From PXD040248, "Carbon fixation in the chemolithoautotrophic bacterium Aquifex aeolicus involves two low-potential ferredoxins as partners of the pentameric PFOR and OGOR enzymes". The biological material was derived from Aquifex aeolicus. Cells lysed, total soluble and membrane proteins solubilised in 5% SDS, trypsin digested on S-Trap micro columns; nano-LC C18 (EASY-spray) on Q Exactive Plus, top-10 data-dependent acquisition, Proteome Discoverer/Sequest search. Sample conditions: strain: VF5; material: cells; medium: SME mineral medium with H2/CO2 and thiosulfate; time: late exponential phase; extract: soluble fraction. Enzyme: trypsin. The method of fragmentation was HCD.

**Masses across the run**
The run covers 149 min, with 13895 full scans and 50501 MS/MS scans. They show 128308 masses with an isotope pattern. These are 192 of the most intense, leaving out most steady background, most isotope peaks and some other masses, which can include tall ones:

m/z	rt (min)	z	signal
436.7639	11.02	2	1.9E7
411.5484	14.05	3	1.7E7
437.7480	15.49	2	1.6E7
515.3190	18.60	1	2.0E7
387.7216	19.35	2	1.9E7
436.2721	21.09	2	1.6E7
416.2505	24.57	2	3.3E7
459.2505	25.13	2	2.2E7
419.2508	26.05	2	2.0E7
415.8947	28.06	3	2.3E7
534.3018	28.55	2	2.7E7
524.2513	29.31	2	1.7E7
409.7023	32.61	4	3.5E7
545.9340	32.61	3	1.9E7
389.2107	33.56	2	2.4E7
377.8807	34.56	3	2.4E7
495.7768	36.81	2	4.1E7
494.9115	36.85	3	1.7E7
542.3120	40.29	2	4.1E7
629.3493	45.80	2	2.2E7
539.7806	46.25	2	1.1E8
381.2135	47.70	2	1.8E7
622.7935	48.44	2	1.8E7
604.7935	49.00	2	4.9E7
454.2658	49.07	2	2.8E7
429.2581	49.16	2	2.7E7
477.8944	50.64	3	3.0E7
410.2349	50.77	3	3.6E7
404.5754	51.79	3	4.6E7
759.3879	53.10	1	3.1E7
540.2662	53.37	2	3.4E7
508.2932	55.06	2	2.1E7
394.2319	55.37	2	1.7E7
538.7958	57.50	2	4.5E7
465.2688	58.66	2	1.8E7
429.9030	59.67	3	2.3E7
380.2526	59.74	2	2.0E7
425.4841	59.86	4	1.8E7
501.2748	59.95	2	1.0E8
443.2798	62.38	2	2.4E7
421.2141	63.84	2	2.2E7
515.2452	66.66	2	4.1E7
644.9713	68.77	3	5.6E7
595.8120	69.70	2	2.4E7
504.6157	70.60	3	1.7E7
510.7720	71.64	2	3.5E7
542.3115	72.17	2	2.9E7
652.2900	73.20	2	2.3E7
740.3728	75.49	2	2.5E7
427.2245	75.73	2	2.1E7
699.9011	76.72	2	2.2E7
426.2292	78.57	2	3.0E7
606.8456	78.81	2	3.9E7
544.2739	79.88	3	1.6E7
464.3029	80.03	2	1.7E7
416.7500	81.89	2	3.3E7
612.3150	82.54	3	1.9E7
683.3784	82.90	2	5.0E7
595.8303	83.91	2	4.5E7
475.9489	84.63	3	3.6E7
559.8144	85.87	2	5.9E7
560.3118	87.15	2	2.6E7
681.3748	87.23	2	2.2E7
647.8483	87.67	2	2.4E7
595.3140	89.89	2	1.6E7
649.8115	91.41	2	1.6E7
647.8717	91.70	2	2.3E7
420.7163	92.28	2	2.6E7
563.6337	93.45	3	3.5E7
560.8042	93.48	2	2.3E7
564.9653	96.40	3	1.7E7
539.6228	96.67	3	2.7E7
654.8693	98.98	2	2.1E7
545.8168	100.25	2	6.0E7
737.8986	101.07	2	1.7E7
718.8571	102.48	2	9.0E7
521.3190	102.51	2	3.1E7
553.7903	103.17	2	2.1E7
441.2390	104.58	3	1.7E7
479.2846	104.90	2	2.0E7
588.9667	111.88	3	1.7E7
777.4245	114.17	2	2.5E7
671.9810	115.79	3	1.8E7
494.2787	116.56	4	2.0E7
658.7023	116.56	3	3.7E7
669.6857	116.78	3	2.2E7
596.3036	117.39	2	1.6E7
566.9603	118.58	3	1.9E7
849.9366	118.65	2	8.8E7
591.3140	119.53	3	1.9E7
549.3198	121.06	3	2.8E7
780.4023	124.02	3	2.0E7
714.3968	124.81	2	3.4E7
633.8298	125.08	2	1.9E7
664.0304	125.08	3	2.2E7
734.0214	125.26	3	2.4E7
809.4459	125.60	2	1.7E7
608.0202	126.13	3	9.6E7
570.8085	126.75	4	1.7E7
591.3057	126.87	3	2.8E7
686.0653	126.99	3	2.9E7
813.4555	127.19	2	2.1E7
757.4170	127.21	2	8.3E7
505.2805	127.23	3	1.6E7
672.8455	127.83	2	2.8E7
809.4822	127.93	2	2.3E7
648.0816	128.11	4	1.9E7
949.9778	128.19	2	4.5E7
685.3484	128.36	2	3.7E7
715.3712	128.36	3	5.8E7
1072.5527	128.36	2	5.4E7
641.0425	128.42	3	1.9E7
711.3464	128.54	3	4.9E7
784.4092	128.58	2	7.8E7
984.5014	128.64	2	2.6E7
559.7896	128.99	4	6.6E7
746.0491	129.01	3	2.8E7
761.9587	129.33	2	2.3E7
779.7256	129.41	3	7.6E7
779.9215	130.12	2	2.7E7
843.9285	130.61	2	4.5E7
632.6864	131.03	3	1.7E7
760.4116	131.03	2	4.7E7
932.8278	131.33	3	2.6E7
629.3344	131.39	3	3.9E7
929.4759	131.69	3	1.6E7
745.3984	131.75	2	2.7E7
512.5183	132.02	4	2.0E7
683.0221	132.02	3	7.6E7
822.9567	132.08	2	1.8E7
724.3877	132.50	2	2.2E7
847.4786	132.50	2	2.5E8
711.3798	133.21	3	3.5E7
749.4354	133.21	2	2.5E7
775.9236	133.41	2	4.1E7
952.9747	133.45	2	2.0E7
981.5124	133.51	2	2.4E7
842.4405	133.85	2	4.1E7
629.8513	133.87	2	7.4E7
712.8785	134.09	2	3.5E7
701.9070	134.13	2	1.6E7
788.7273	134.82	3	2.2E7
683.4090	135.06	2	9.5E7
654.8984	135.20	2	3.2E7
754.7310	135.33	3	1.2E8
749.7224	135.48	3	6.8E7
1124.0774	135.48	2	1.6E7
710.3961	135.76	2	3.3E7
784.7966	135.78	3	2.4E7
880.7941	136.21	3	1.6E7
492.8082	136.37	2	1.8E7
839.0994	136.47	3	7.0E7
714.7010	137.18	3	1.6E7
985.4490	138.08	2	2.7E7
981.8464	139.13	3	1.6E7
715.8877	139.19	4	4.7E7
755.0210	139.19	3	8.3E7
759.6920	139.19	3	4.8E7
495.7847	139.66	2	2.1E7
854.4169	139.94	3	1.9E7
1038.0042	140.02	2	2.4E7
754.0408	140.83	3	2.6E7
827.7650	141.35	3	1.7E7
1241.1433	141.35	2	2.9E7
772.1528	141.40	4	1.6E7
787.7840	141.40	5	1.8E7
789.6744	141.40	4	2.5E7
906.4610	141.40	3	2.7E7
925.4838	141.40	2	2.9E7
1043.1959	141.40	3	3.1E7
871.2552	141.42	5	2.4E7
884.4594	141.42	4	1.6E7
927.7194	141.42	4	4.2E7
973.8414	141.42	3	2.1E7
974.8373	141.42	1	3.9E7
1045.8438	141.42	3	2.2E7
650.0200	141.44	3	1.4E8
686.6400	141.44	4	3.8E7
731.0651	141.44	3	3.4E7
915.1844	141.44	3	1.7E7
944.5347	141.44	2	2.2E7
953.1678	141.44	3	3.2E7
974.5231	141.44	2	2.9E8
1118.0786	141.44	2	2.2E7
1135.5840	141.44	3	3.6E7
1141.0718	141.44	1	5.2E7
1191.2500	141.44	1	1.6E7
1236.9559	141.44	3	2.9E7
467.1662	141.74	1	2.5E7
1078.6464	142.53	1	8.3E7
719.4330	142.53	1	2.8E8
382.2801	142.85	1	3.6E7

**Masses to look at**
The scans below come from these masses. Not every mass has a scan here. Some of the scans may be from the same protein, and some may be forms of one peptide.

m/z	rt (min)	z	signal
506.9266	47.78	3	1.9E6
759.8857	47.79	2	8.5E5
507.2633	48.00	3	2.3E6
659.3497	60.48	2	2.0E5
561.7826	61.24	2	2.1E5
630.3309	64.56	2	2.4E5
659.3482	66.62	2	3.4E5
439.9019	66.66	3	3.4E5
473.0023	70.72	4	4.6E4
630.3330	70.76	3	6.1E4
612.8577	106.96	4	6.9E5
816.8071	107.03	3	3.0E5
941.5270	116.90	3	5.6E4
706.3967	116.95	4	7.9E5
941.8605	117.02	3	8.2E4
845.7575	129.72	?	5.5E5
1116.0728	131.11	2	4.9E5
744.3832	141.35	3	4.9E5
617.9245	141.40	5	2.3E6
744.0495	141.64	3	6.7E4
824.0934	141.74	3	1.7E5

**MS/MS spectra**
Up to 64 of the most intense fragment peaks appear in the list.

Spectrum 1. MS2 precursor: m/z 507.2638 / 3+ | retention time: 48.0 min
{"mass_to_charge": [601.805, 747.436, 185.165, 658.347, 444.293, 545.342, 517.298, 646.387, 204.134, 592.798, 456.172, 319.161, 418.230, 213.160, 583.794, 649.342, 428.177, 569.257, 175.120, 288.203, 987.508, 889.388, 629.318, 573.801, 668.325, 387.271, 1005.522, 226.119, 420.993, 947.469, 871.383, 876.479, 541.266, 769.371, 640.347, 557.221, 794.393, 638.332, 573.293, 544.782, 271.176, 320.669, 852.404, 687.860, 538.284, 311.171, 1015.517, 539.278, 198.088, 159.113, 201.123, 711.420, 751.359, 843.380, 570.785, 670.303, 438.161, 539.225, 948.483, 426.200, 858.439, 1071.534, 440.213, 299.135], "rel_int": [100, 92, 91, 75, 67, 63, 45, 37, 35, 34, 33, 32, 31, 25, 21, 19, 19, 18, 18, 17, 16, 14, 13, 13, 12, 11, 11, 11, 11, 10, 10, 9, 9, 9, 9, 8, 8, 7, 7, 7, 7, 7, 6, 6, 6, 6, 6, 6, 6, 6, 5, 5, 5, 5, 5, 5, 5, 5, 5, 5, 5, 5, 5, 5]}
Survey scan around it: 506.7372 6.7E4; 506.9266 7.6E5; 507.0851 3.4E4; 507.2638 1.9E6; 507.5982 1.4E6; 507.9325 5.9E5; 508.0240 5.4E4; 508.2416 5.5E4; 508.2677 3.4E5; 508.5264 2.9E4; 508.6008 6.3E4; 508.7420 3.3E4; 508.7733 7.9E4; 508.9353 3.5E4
Potential peptides: {"GSVEAKDDSIVVDGK at M+1": "fairly high"}
Source protein: Glyceraldehyde-3-phosphate dehydrogenase (gap, O67161)
Assignments:
* 204.13 = y2
* 226.12 = b3-H2O
* 319.16 = y3
* 418.23 = y4
* 426.20 = b5-H2O
* 517.30 = y5
* 538.28 = y10²⁺
* 573.80 = y11²⁺
* 629.32 = y12-H2O²⁺
* 670.30 = b7-NH3
* 687.86 = y13²⁺
* 871.38 = b9-H2O
* 889.39 = b9
* 947.47 = y9

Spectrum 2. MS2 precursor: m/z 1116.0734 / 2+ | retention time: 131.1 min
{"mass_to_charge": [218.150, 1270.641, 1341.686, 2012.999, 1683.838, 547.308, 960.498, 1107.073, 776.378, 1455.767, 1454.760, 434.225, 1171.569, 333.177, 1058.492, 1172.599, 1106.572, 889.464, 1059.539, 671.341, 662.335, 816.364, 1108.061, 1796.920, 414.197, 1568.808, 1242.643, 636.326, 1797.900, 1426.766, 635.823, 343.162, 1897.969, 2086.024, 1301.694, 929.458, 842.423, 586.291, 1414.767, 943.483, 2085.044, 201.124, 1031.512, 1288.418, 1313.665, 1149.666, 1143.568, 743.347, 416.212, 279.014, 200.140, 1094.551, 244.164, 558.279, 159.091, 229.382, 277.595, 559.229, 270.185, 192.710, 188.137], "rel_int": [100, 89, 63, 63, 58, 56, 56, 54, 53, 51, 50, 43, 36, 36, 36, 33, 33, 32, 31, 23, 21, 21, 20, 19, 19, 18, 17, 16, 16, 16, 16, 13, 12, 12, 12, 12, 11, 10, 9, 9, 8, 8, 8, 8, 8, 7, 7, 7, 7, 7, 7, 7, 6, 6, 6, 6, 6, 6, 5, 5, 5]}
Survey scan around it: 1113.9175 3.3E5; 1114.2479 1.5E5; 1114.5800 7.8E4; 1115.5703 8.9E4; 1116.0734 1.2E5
Potential peptides: {"ASWGREEIEIVAINDLTDAK at M+1": "high"}
Source protein: Glyceraldehyde-3-phosphate dehydrogenase (gap, O67161)
Assignments:
* 159.09 = imm(W)
* 200.14 = y2-H2O
* 201.12 = y2-NH3
* 218.15 = y2
* 333.18 = y3
* 343.16 = int. IND
* 414.20 = int. AIND
* 416.21 = y4-H2O
* 434.23 = y4
* 547.31 = y5
* 558.28 = b5
* 586.29 = b10²⁺
* 635.82 = b11²⁺
* 636.33 = b11²⁺ M+1
* 662.34 = y6
* 671.34 = b12²⁺
* 776.38 = y7
* 816.36 = b7
* 842.42 = b15²⁺
* 889.46 = y8
* 960.50 = y9
* 1058.49 = b9
* 1106.57 = precursor-H2O²⁺
* 1107.07 = precursor-H2O²⁺ M+1
* 1171.57 = b10
* 1242.64 = a11
* 1270.64 = b11
* 1301.69 = y12
* 1341.69 = b12
* 1414.77 = y13
* 1426.77 = a13
* 1454.76 = b13
* 1455.77 = b13 M+1
* 1568.81 = b14
* 1683.84 = b15
* 1796.92 = b16
* 1897.97 = b17
* 2013.00 = b18

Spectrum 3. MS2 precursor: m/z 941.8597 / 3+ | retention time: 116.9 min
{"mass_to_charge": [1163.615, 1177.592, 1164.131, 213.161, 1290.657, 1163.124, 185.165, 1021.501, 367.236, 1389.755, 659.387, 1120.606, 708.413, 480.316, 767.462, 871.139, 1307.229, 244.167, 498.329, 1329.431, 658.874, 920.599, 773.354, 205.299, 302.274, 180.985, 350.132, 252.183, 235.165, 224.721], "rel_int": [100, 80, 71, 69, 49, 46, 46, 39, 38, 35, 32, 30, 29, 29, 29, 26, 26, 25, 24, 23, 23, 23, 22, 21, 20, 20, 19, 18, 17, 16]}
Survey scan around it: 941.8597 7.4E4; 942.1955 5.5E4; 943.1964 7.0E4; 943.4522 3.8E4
Potential peptides: {"VIITAPAKNPDITVVLGVNEEKYNPK at M+1": "fairly high"}
Source protein: Glyceraldehyde-3-phosphate dehydrogenase (gap, O67161)
Assignments:
* 185.17 = a2
* 213.16 = b2
* 244.17 = y2
* 480.32 = b5-H2O
* 498.33 = b5
* 658.87 = b13-H2O²⁺
* 659.39 = b13-NH3²⁺
* 708.41 = b14-H2O²⁺
* 1021.50 = y8
* 1163.12 = y21²⁺
* 1177.59 = y10
* 1290.66 = y11
* 1389.76 = y12

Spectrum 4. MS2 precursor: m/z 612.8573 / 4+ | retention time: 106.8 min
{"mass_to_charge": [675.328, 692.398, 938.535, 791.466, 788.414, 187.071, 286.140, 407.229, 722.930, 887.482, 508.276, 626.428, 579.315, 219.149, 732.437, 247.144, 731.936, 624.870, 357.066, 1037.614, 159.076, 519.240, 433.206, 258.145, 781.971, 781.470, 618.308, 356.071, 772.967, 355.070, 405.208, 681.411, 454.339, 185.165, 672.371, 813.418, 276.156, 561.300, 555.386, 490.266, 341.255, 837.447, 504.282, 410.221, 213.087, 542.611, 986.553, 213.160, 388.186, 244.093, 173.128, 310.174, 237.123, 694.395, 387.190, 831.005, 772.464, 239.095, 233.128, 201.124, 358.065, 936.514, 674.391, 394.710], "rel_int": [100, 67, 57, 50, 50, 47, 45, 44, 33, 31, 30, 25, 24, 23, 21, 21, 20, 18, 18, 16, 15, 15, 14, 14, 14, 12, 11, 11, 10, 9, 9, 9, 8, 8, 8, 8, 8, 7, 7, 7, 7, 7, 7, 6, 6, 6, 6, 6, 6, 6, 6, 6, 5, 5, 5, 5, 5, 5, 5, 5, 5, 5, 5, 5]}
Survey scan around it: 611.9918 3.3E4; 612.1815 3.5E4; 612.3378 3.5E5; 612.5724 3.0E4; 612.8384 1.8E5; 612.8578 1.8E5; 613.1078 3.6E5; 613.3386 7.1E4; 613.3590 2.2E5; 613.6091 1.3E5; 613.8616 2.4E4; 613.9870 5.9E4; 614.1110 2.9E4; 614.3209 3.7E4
Potential peptides: {"KVIITAPAKNPDITVVLGVNEEK": "high"}
Source protein: Glyceraldehyde-3-phosphate dehydrogenase (gap, O67161)
Assignments:
* 258.15 = y2-H2O
* 276.16 = y2
* 341.26 = b3
* 387.19 = y3-H2O
* 394.71 = y7²⁺
* 454.34 = b4
* 519.24 = y4
* 555.39 = b5
* 618.31 = y5
* 624.87 = b12²⁺
* 626.43 = b6
* 675.33 = y6
* 681.41 = b13²⁺
* 722.93 = b14-H2O²⁺
* 731.94 = b14²⁺
* 732.44 = b14²⁺ M+1
* 772.46 = b15-H2O²⁺
* 781.47 = b15²⁺
* 781.97 = b15²⁺ M+1
* 788.41 = y7
* 831.01 = b16²⁺
* 887.48 = y8
* 986.55 = y9

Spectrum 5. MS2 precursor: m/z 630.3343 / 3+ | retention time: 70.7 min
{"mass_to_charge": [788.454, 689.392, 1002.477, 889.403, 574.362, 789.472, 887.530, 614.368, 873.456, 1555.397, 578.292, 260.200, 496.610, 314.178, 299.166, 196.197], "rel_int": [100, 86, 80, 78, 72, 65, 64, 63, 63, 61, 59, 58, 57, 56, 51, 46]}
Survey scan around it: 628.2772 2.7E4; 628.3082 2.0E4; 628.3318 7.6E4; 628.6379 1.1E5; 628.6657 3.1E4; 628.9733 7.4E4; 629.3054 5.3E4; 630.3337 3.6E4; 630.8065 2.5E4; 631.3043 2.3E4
Potential peptides: {"GSVEAKDDSIVVDGKEIK": "fairly high"}
Source protein: Glyceraldehyde-3-phosphate dehydrogenase (gap, O67161)
Assignments:
* 260.20 = y2
* 574.36 = y5
* 689.39 = y6
* 788.45 = y7
* 887.53 = y8
* 889.40 = b9
* 1002.48 = b10

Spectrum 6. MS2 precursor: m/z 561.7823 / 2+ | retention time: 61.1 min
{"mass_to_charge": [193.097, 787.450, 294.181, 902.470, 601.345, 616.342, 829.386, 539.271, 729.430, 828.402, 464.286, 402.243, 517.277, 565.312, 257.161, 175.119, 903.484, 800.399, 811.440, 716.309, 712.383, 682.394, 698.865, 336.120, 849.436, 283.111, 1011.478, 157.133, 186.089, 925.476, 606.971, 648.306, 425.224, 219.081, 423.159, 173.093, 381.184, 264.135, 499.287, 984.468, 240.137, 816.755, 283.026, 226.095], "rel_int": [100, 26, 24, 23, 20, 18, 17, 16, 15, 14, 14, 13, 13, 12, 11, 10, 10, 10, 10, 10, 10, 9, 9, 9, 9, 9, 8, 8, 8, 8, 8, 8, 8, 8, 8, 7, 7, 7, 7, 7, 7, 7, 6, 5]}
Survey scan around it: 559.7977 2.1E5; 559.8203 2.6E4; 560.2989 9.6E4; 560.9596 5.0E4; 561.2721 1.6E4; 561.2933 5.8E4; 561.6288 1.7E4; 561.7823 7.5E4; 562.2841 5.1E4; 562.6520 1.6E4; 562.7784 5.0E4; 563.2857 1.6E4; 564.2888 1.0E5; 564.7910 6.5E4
Potential peptides: {"[+57.0215]-YDSVHGIFK": "fairly high"}
Source protein: Glyceraldehyde-3-phosphate dehydrogenase (gap, O67161)
Assignments:
* 193.10 = a1
* 294.18 = y2
* 336.12 = b2
* 423.16 = b3
* 464.29 = y4
* 601.35 = y5
* 716.31 = b6
* 787.45 = y7
* 829.39 = b7
* 902.47 = y8

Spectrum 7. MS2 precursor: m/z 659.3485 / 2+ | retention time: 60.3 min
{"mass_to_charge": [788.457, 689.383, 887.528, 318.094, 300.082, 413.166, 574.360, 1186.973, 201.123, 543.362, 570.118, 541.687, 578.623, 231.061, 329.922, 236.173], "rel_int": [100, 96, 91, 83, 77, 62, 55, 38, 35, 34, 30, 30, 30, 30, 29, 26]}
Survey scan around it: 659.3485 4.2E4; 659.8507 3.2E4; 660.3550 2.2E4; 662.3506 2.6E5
Relative to scan 5, the neutral mass is about 571.30 Da lighter. The peaks in common include scan 5's y5, y6, y7 and y8.
Potential peptides: {"DDSIVVDGKEIK": "high"}
Source protein: Glyceraldehyde-3-phosphate dehydrogenase (gap, O67161)
Assignments:
* 201.12 = int. SI
* 231.06 = b2
* 300.08 = b3-H2O
* 318.09 = b3
* 413.17 = b4-H2O
* 574.36 = y5
* 689.38 = y6
* 788.46 = y7
* 887.53 = y8

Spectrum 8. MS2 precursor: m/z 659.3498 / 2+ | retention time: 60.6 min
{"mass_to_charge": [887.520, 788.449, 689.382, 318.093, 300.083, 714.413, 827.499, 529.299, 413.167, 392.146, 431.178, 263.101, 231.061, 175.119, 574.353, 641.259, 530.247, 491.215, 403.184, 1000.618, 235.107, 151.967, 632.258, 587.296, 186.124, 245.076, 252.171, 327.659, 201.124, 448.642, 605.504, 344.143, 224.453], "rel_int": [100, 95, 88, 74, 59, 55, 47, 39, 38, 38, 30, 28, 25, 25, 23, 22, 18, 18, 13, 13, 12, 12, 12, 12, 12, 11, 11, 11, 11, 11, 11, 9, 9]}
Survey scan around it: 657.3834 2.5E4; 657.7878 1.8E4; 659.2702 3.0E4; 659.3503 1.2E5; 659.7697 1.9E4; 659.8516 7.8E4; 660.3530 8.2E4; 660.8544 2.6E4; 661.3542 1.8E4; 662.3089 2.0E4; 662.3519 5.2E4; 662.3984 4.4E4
The same precursor as scan 7 and at about the same time. Shared peaks include that scan's b2, b3, y5, y6, y7 and y8.
Potential peptides: {"DDSIVVDGKEIK": "high"}
Source protein: Glyceraldehyde-3-phosphate dehydrogenase (gap, O67161)
Assignments:
* 186.12 = int. GK
* 201.12 = int. SI
* 231.06 = b2
* 300.08 = b3-H2O
* 318.09 = b3
* 403.18 = a4
* 413.17 = b4-H2O
* 431.18 = b4
* 530.25 = b5
* 574.35 = y5
* 689.38 = y6
* 788.45 = y7
* 887.52 = y8

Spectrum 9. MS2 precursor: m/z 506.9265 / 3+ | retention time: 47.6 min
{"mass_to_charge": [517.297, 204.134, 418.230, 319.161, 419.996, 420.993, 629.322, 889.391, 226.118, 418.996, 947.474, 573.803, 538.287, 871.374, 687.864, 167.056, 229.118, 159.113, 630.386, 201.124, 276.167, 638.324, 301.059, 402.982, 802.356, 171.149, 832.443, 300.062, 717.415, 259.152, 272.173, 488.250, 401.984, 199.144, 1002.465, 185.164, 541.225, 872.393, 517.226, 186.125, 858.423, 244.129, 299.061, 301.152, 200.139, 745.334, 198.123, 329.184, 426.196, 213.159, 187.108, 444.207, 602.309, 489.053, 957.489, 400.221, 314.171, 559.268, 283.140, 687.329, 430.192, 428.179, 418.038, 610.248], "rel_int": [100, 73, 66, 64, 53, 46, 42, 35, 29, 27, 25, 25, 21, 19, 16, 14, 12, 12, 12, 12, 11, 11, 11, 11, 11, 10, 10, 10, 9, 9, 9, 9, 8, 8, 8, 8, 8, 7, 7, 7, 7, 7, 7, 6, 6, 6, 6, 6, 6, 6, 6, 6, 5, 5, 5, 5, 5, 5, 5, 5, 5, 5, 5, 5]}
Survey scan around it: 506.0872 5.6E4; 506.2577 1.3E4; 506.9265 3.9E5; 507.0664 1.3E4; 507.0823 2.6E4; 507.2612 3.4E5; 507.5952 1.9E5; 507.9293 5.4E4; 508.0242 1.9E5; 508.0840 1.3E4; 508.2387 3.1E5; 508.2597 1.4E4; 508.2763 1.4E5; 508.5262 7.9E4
Against scan 5, the neutral mass is about 370.22 Da lighter. The peaks in common include that scan's b9 and b10. Shifted by that mass: scan 5's y5 to 204.13 (y2 here), y6 to 319.16 (y3 here), y7 to 418.23 (y4 here), y8 to 517.30 (y5 here).
Potential peptides: {"GSVEAKDDSIVVDGK": "high"}
Source protein: Glyceraldehyde-3-phosphate dehydrogenase (gap, O67161)
Assignments:
* 171.15 = int. VV-CO
* 185.16 = int. IV-CO
* 186.13 = y2-H2O
* 187.11 = y2-NH3
* 199.14 = int. VV
* 200.14 = int. AK
* 201.12 = int. SI
* 204.13 = y2
* 213.16 = int. IV
* 226.12 = b3-H2O
* 229.12 = int. VE
* 244.13 = b3
* 259.15 = y5²⁺
* 301.15 = y3-H2O
* 314.17 = int. VVD
* 319.16 = y3
* 329.18 = int. EAK
* 400.22 = y4-H2O
* 418.23 = y4
* 426.20 = b5-H2O
* 430.19 = int. AKDD
* 444.21 = b5
* 517.30 = y5
* 538.29 = y10²⁺
* 573.80 = y11²⁺
* 629.32 = y12-H2O²⁺
* 630.39 = y6
* 638.32 = y12²⁺
* 687.33 = b7
* 687.86 = y13²⁺
* 717.42 = y7
* 802.36 = b8
* 832.44 = y8
* 871.37 = b9-H2O
* 889.39 = b9
* 947.47 = y9
* 1002.47 = b10

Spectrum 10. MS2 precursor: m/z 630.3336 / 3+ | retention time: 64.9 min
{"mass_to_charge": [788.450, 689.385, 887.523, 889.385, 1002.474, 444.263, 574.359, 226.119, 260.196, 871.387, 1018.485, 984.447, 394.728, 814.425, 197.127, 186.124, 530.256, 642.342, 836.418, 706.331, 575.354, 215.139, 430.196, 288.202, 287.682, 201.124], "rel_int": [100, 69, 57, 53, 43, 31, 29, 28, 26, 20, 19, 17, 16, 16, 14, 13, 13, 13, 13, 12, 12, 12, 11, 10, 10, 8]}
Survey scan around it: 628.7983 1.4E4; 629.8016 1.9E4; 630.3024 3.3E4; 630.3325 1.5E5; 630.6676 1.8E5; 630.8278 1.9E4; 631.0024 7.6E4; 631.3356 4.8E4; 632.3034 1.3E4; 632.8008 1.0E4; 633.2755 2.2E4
Same precursor as scan 5, but 6 min earlier. Recurring here: scan 5's b9, b10, y2, y5, y6, y7 and y8.
Potential peptides: {"GSVEAKDDSIVVDGKEIK": "fairly high"}
Source protein: Glyceraldehyde-3-phosphate dehydrogenase (gap, O67161)
Assignments:
* 186.12 = int. GK
* 201.12 = int. SI
* 226.12 = b3-H2O
* 260.20 = y2
* 287.68 = y5²⁺
* 394.73 = y7²⁺
* 430.20 = int. AKDD
* 444.26 = y8²⁺
* 574.36 = y5
* 689.39 = y6
* 788.45 = y7
* 814.43 = y15-H2O²⁺
* 871.39 = b9-H2O
* 887.52 = y8
* 889.39 = b9
* 984.45 = b10-H2O
* 1002.47 = b10

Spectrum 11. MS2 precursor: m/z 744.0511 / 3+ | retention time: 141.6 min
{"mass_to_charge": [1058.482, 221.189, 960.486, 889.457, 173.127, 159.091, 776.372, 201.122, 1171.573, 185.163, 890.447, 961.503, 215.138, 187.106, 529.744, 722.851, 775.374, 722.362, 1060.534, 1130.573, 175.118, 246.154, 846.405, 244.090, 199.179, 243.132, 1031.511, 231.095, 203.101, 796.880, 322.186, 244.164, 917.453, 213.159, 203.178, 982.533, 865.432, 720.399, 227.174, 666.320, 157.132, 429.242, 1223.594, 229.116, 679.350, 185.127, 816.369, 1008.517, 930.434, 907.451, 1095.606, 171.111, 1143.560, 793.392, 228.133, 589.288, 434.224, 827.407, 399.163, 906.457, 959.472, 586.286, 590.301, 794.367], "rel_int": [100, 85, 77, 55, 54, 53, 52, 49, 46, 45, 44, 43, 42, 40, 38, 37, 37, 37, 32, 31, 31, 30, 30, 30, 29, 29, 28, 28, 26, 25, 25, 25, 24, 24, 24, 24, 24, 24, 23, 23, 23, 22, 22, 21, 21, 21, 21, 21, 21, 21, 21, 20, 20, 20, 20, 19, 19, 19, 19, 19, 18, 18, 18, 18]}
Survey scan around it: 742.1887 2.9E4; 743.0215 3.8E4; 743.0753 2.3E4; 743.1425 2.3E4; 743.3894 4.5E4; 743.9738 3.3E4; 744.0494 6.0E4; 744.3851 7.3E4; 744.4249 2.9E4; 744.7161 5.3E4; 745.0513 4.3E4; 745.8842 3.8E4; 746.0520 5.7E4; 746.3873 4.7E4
Potential peptides: {"ASWGREEIEIVAINDLTDAK": "fairly high"}
Source protein: Glyceraldehyde-3-phosphate dehydrogenase (gap, O67161)
Assignments:
* 159.09 = imm(W)
* 201.12 = y2-NH3
* 434.22 = y4
* 529.74 = b9²⁺
* 586.29 = b10²⁺
* 776.37 = y7
* 889.46 = y8
* 890.45 = b16-NH3²⁺
* 906.46 = y16-NH3²⁺
* 960.49 = y9
* 1058.48 = b9
* 1171.57 = b10

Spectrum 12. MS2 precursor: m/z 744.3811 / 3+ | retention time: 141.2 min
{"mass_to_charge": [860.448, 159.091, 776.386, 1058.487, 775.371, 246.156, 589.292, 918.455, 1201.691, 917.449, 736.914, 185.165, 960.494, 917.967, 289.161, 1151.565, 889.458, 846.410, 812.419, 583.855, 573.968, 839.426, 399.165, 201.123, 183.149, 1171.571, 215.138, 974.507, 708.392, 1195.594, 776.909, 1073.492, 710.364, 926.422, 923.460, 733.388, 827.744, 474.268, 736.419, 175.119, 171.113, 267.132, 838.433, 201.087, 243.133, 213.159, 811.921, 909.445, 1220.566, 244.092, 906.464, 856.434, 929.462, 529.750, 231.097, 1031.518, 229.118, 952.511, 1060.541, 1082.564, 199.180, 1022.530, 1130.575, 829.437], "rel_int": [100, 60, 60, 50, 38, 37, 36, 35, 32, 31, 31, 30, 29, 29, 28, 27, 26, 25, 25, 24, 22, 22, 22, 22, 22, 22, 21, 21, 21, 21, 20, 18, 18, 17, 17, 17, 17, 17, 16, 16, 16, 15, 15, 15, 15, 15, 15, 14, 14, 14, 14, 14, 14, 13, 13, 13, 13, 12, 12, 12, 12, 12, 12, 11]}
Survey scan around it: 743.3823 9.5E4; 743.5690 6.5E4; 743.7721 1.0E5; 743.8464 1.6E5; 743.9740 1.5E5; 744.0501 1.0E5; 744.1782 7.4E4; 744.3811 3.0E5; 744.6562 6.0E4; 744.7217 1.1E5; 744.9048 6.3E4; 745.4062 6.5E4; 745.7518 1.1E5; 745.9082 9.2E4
Potential peptides: {"ASWGREEIEIVAINDLTDAK at M+1": "low"}
Source protein: Glyceraldehyde-3-phosphate dehydrogenase (gap, O67161), if the peptide is right
Assignments:
* 159.09 = imm(W)
* 201.12 = y2-NH3
* 529.75 = b9²⁺
* 776.39 = y7
* 889.46 = y8
* 906.46 = y16-NH3²⁺
* 929.46 = b8
* 960.49 = y9
* 1058.49 = b9
* 1171.57 = b10

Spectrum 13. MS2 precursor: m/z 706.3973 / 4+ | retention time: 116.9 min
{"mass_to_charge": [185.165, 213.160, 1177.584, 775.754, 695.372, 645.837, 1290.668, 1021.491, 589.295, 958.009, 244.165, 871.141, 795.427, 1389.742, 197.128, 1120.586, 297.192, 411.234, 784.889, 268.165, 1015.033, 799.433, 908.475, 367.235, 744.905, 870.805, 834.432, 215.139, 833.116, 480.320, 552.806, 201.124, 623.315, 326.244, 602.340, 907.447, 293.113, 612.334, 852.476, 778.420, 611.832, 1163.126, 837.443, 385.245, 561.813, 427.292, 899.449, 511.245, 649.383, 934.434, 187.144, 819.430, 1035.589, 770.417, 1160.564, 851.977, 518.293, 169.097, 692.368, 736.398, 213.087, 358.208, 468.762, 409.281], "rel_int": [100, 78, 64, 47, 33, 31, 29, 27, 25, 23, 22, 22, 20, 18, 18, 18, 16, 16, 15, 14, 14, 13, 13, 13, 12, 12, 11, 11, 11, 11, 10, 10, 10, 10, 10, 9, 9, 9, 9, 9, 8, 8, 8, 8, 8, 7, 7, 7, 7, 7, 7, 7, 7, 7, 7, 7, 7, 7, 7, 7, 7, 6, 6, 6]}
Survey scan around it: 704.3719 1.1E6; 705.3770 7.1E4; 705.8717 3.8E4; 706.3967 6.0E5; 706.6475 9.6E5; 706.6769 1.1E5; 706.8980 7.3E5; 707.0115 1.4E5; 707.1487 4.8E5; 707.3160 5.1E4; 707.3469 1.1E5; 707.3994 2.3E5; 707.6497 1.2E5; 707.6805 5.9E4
Potential peptides: {"VIITAPAKNPDITVVLGVNEEKYNPK": "high"}
Source protein: Glyceraldehyde-3-phosphate dehydrogenase (gap, O67161)
Assignments:
* 169.10 = int. AP
* 185.17 = a2
* 187.14 = int. IT-CO
* 197.13 = int. IT-H2O
* 201.12 = int. TV
* 213.09 = int. PD
* 213.16 = b2
* 215.14 = int. IT
* 244.17 = y2
* 297.19 = int. PAK
* 326.24 = b3
* 358.21 = y3
* 409.28 = b4-H2O
* 411.23 = int. PAKN
* 427.29 = b4
* 480.32 = b5-H2O
* 589.30 = y10²⁺
* 623.32 = int. PAKNPD
* 645.84 = y11²⁺
* 695.37 = y12²⁺
* 736.40 = y13-NH3²⁺
* 744.91 = y13²⁺
* 775.75 = y21³⁺
* 795.43 = y14²⁺
* 799.43 = y22³⁺
* 833.12 = y23³⁺
* 851.98 = y15²⁺
* 852.48 = y15²⁺ M+1
* 870.81 = y24³⁺
* 871.14 = y24³⁺ M+1
* 907.45 = y7
* 958.01 = y17²⁺
* 1015.03 = y18²⁺
* 1021.49 = y8
* 1160.56 = y10-NH3
* 1163.13 = y21²⁺
* 1177.58 = y10
* 1290.67 = y11
* 1389.74 = y12

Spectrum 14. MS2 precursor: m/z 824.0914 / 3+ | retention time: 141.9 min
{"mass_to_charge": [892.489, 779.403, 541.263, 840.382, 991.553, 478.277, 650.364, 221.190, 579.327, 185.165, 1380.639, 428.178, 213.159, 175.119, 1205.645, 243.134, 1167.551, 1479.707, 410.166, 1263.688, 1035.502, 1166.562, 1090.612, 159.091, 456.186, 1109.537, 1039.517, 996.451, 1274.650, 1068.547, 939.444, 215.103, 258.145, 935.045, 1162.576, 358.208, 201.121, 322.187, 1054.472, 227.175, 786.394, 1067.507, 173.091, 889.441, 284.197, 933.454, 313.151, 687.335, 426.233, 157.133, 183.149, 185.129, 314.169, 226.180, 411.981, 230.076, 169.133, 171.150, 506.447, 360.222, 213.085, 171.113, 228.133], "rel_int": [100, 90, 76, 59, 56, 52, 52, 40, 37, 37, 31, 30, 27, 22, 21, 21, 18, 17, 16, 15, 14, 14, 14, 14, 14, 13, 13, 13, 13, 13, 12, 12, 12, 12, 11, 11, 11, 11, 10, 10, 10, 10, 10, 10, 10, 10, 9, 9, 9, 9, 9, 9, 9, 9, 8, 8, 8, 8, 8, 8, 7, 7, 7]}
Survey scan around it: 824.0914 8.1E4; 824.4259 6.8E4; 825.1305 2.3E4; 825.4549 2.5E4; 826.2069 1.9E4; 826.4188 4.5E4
Potential peptides: {"DPSQIPWGDLGVDVVIEATGVFR": "high"}
Source protein: Glyceraldehyde-3-phosphate dehydrogenase (gap, O67161)
Assignments:
* 159.09 = imm(W)
* 171.11 = int. LG
* 173.09 = int. AT
* 175.12 = y1
* 185.17 = int. VI-CO
* 213.09 = b2
* 213.16 = int. VI
* 215.10 = int. VD
* 243.13 = int. IE
* 258.15 = int. TGV
* 313.15 = int. PSQ
* 314.17 = int. VDV
* 322.19 = y2
* 410.17 = b4-H2O
* 426.23 = int. PSQI
* 428.18 = b4
* 456.19 = int. PWGD
* 478.28 = y4
* 541.26 = b5
* 579.33 = y5
* 650.36 = y6
* 779.40 = y7
* 892.49 = y8
* 991.55 = y9
* 996.45 = b9
* 1090.61 = y10
* 1109.54 = b10
* 1166.56 = b11
* 1205.65 = y11
* 1380.64 = b13
* 1479.71 = b14

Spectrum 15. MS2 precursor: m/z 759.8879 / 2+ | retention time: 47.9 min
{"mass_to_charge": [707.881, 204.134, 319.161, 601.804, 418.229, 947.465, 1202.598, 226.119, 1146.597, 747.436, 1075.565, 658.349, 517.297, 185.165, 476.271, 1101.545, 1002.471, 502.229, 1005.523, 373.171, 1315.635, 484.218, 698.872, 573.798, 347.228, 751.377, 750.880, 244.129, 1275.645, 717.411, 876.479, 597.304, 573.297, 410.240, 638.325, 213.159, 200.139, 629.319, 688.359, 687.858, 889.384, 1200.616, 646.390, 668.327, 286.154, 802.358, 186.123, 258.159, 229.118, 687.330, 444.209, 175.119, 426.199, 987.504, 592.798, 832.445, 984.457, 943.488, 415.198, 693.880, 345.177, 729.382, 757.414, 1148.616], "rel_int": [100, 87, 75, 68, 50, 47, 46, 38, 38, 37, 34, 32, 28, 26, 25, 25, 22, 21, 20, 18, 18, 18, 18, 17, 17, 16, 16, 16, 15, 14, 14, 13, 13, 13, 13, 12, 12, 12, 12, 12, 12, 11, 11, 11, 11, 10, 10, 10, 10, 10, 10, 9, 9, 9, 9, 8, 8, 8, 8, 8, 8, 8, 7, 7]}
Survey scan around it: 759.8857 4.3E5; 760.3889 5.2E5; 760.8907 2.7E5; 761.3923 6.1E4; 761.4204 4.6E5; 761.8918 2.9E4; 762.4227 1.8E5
Same neutral mass as scan 9, in a different charge state and at about the same time. Shared peaks include that scan's y4, y5, y7, y8, y9, y11²⁺, y12²⁺ and y13²⁺.
Potential peptides: {"GSVEAKDDSIVVDGK": "high"}
Source protein: Glyceraldehyde-3-phosphate dehydrogenase (gap, O67161)
Assignments:
* 185.17 = int. IV-CO
* 186.12 = y2-H2O
* 200.14 = int. AK
* 204.13 = y2
* 213.16 = int. IV
* 226.12 = b3-H2O
* 229.12 = int. VE
* 244.13 = b3
* 319.16 = y3
* 345.18 = a4
* 373.17 = b4
* 418.23 = y4
* 426.20 = b5-H2O
* 444.21 = b5
* 517.30 = y5
* 573.80 = y11²⁺
* 629.32 = y12-H2O²⁺
* 638.33 = y12²⁺
* 687.33 = b7
* 687.86 = y13²⁺
* 688.36 = y13²⁺ M+1
* 717.41 = y7
* 750.88 = precursor-H2O²⁺
* 751.38 = precursor-NH3²⁺
* 802.36 = b8
* 832.45 = y8
* 889.38 = b9
* 947.47 = y9
* 984.46 = b10-H2O
* 1002.47 = b10
* 1075.57 = y10
* 1101.55 = b11
* 1146.60 = y11
* 1200.62 = b12
* 1275.65 = y12
* 1315.64 = b13

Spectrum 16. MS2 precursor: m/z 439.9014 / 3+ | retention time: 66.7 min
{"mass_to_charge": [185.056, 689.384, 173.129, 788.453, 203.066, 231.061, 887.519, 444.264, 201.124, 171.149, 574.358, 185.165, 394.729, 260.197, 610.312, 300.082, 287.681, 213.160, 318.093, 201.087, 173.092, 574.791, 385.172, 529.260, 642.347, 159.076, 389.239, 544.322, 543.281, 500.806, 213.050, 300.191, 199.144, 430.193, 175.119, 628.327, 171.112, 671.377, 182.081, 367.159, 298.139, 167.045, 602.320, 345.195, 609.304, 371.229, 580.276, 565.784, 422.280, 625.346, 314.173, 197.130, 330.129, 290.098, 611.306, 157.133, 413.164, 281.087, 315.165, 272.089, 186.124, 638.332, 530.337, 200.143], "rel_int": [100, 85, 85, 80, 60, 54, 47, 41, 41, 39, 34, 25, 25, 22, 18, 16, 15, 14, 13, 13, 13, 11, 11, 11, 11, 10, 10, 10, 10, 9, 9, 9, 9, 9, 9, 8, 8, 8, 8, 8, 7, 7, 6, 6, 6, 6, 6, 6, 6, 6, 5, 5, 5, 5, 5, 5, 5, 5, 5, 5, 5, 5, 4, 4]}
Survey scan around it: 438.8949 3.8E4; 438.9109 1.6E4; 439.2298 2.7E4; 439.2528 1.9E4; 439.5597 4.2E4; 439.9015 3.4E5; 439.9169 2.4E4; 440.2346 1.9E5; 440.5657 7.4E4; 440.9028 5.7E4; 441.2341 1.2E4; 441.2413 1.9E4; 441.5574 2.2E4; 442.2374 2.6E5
Same neutral mass as scan 7, in a different charge state, but 6 min later. Shared peaks include that scan's b2, b3, y5, y6, y7 and y8.
Potential peptides: {"DDSIVVDGKEIK": "high"}
Source protein: Glyceraldehyde-3-phosphate dehydrogenase (gap, O67161)
Assignments:
* 171.15 = int. VV-CO
* 173.13 = int. SI-CO
* 185.17 = int. IV-CO
* 186.12 = int. GK
* 199.14 = int. VV
* 201.12 = int. SI
* 203.07 = a2
* 213.05 = b2-H2O
* 213.16 = int. IV
* 231.06 = b2
* 260.20 = y2
* 287.68 = y5²⁺
* 290.10 = a3
* 300.08 = b3-H2O
* 300.19 = int. SIV
* 314.17 = int. VVD
* 315.17 = int. GKE
* 318.09 = b3
* 345.20 = y6²⁺
* 371.23 = y3-H2O
* 389.24 = y3
* 394.73 = y7²⁺
* 413.16 = b4-H2O
* 430.19 = int. DGKE
* 444.26 = y8²⁺
* 500.81 = y9²⁺
* 544.32 = y10²⁺
* 574.36 = y5
* 611.31 = b6-H2O
* 671.38 = y6-H2O
* 689.38 = y6
* 788.45 = y7
* 887.52 = y8

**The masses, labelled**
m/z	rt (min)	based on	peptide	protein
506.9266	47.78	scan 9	GSVEAKDDSIVVDGK	gap
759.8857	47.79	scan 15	GSVEAKDDSIVVDGK	gap
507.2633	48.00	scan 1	GSVEAKDDSIVVDGK at M+1	gap
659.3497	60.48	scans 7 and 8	DDSIVVDGKEIK	gap
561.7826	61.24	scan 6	[+57.0215]-YDSVHGIFK	gap
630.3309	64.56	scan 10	GSVEAKDDSIVVDGKEIK	gap
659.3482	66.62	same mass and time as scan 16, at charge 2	DDSIVVDGKEIK	gap
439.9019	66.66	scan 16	DDSIVVDGKEIK	gap
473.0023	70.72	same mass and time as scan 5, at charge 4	GSVEAKDDSIVVDGKEIK	gap
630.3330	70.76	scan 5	GSVEAKDDSIVVDGKEIK	gap
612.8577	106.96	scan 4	KVIITAPAKNPDITVVLGVNEEK	gap
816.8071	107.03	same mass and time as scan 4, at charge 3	KVIITAPAKNPDITVVLGVNEEK	gap
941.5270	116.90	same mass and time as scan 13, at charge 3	VIITAPAKNPDITVVLGVNEEKYNPK	gap
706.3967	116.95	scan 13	VIITAPAKNPDITVVLGVNEEKYNPK	gap
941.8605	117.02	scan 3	VIITAPAKNPDITVVLGVNEEKYNPK at M+1	gap
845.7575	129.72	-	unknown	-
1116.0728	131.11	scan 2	ASWGREEIEIVAINDLTDAK at M+1	gap
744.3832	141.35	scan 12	ASWGREEIEIVAINDLTDAK at M+1 (uncertain)	gap, if the peptide is right
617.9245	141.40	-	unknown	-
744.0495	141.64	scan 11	ASWGREEIEIVAINDLTDAK	gap
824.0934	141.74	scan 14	DPSQIPWGDLGVDVVIEATGVFR	gap

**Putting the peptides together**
- Scans 1, 2, 3, 4, 5, 6, 7, 8, 9, 10, 11, 13, 14, 15 and 16: 8 peptides of Glyceraldehyde-3-phosphate dehydrogenase (gap, O67161). These scans cover residues 20-39, 47-73, 79-101 and 116-142 of its 342 residues. Scan 12 may belong here too.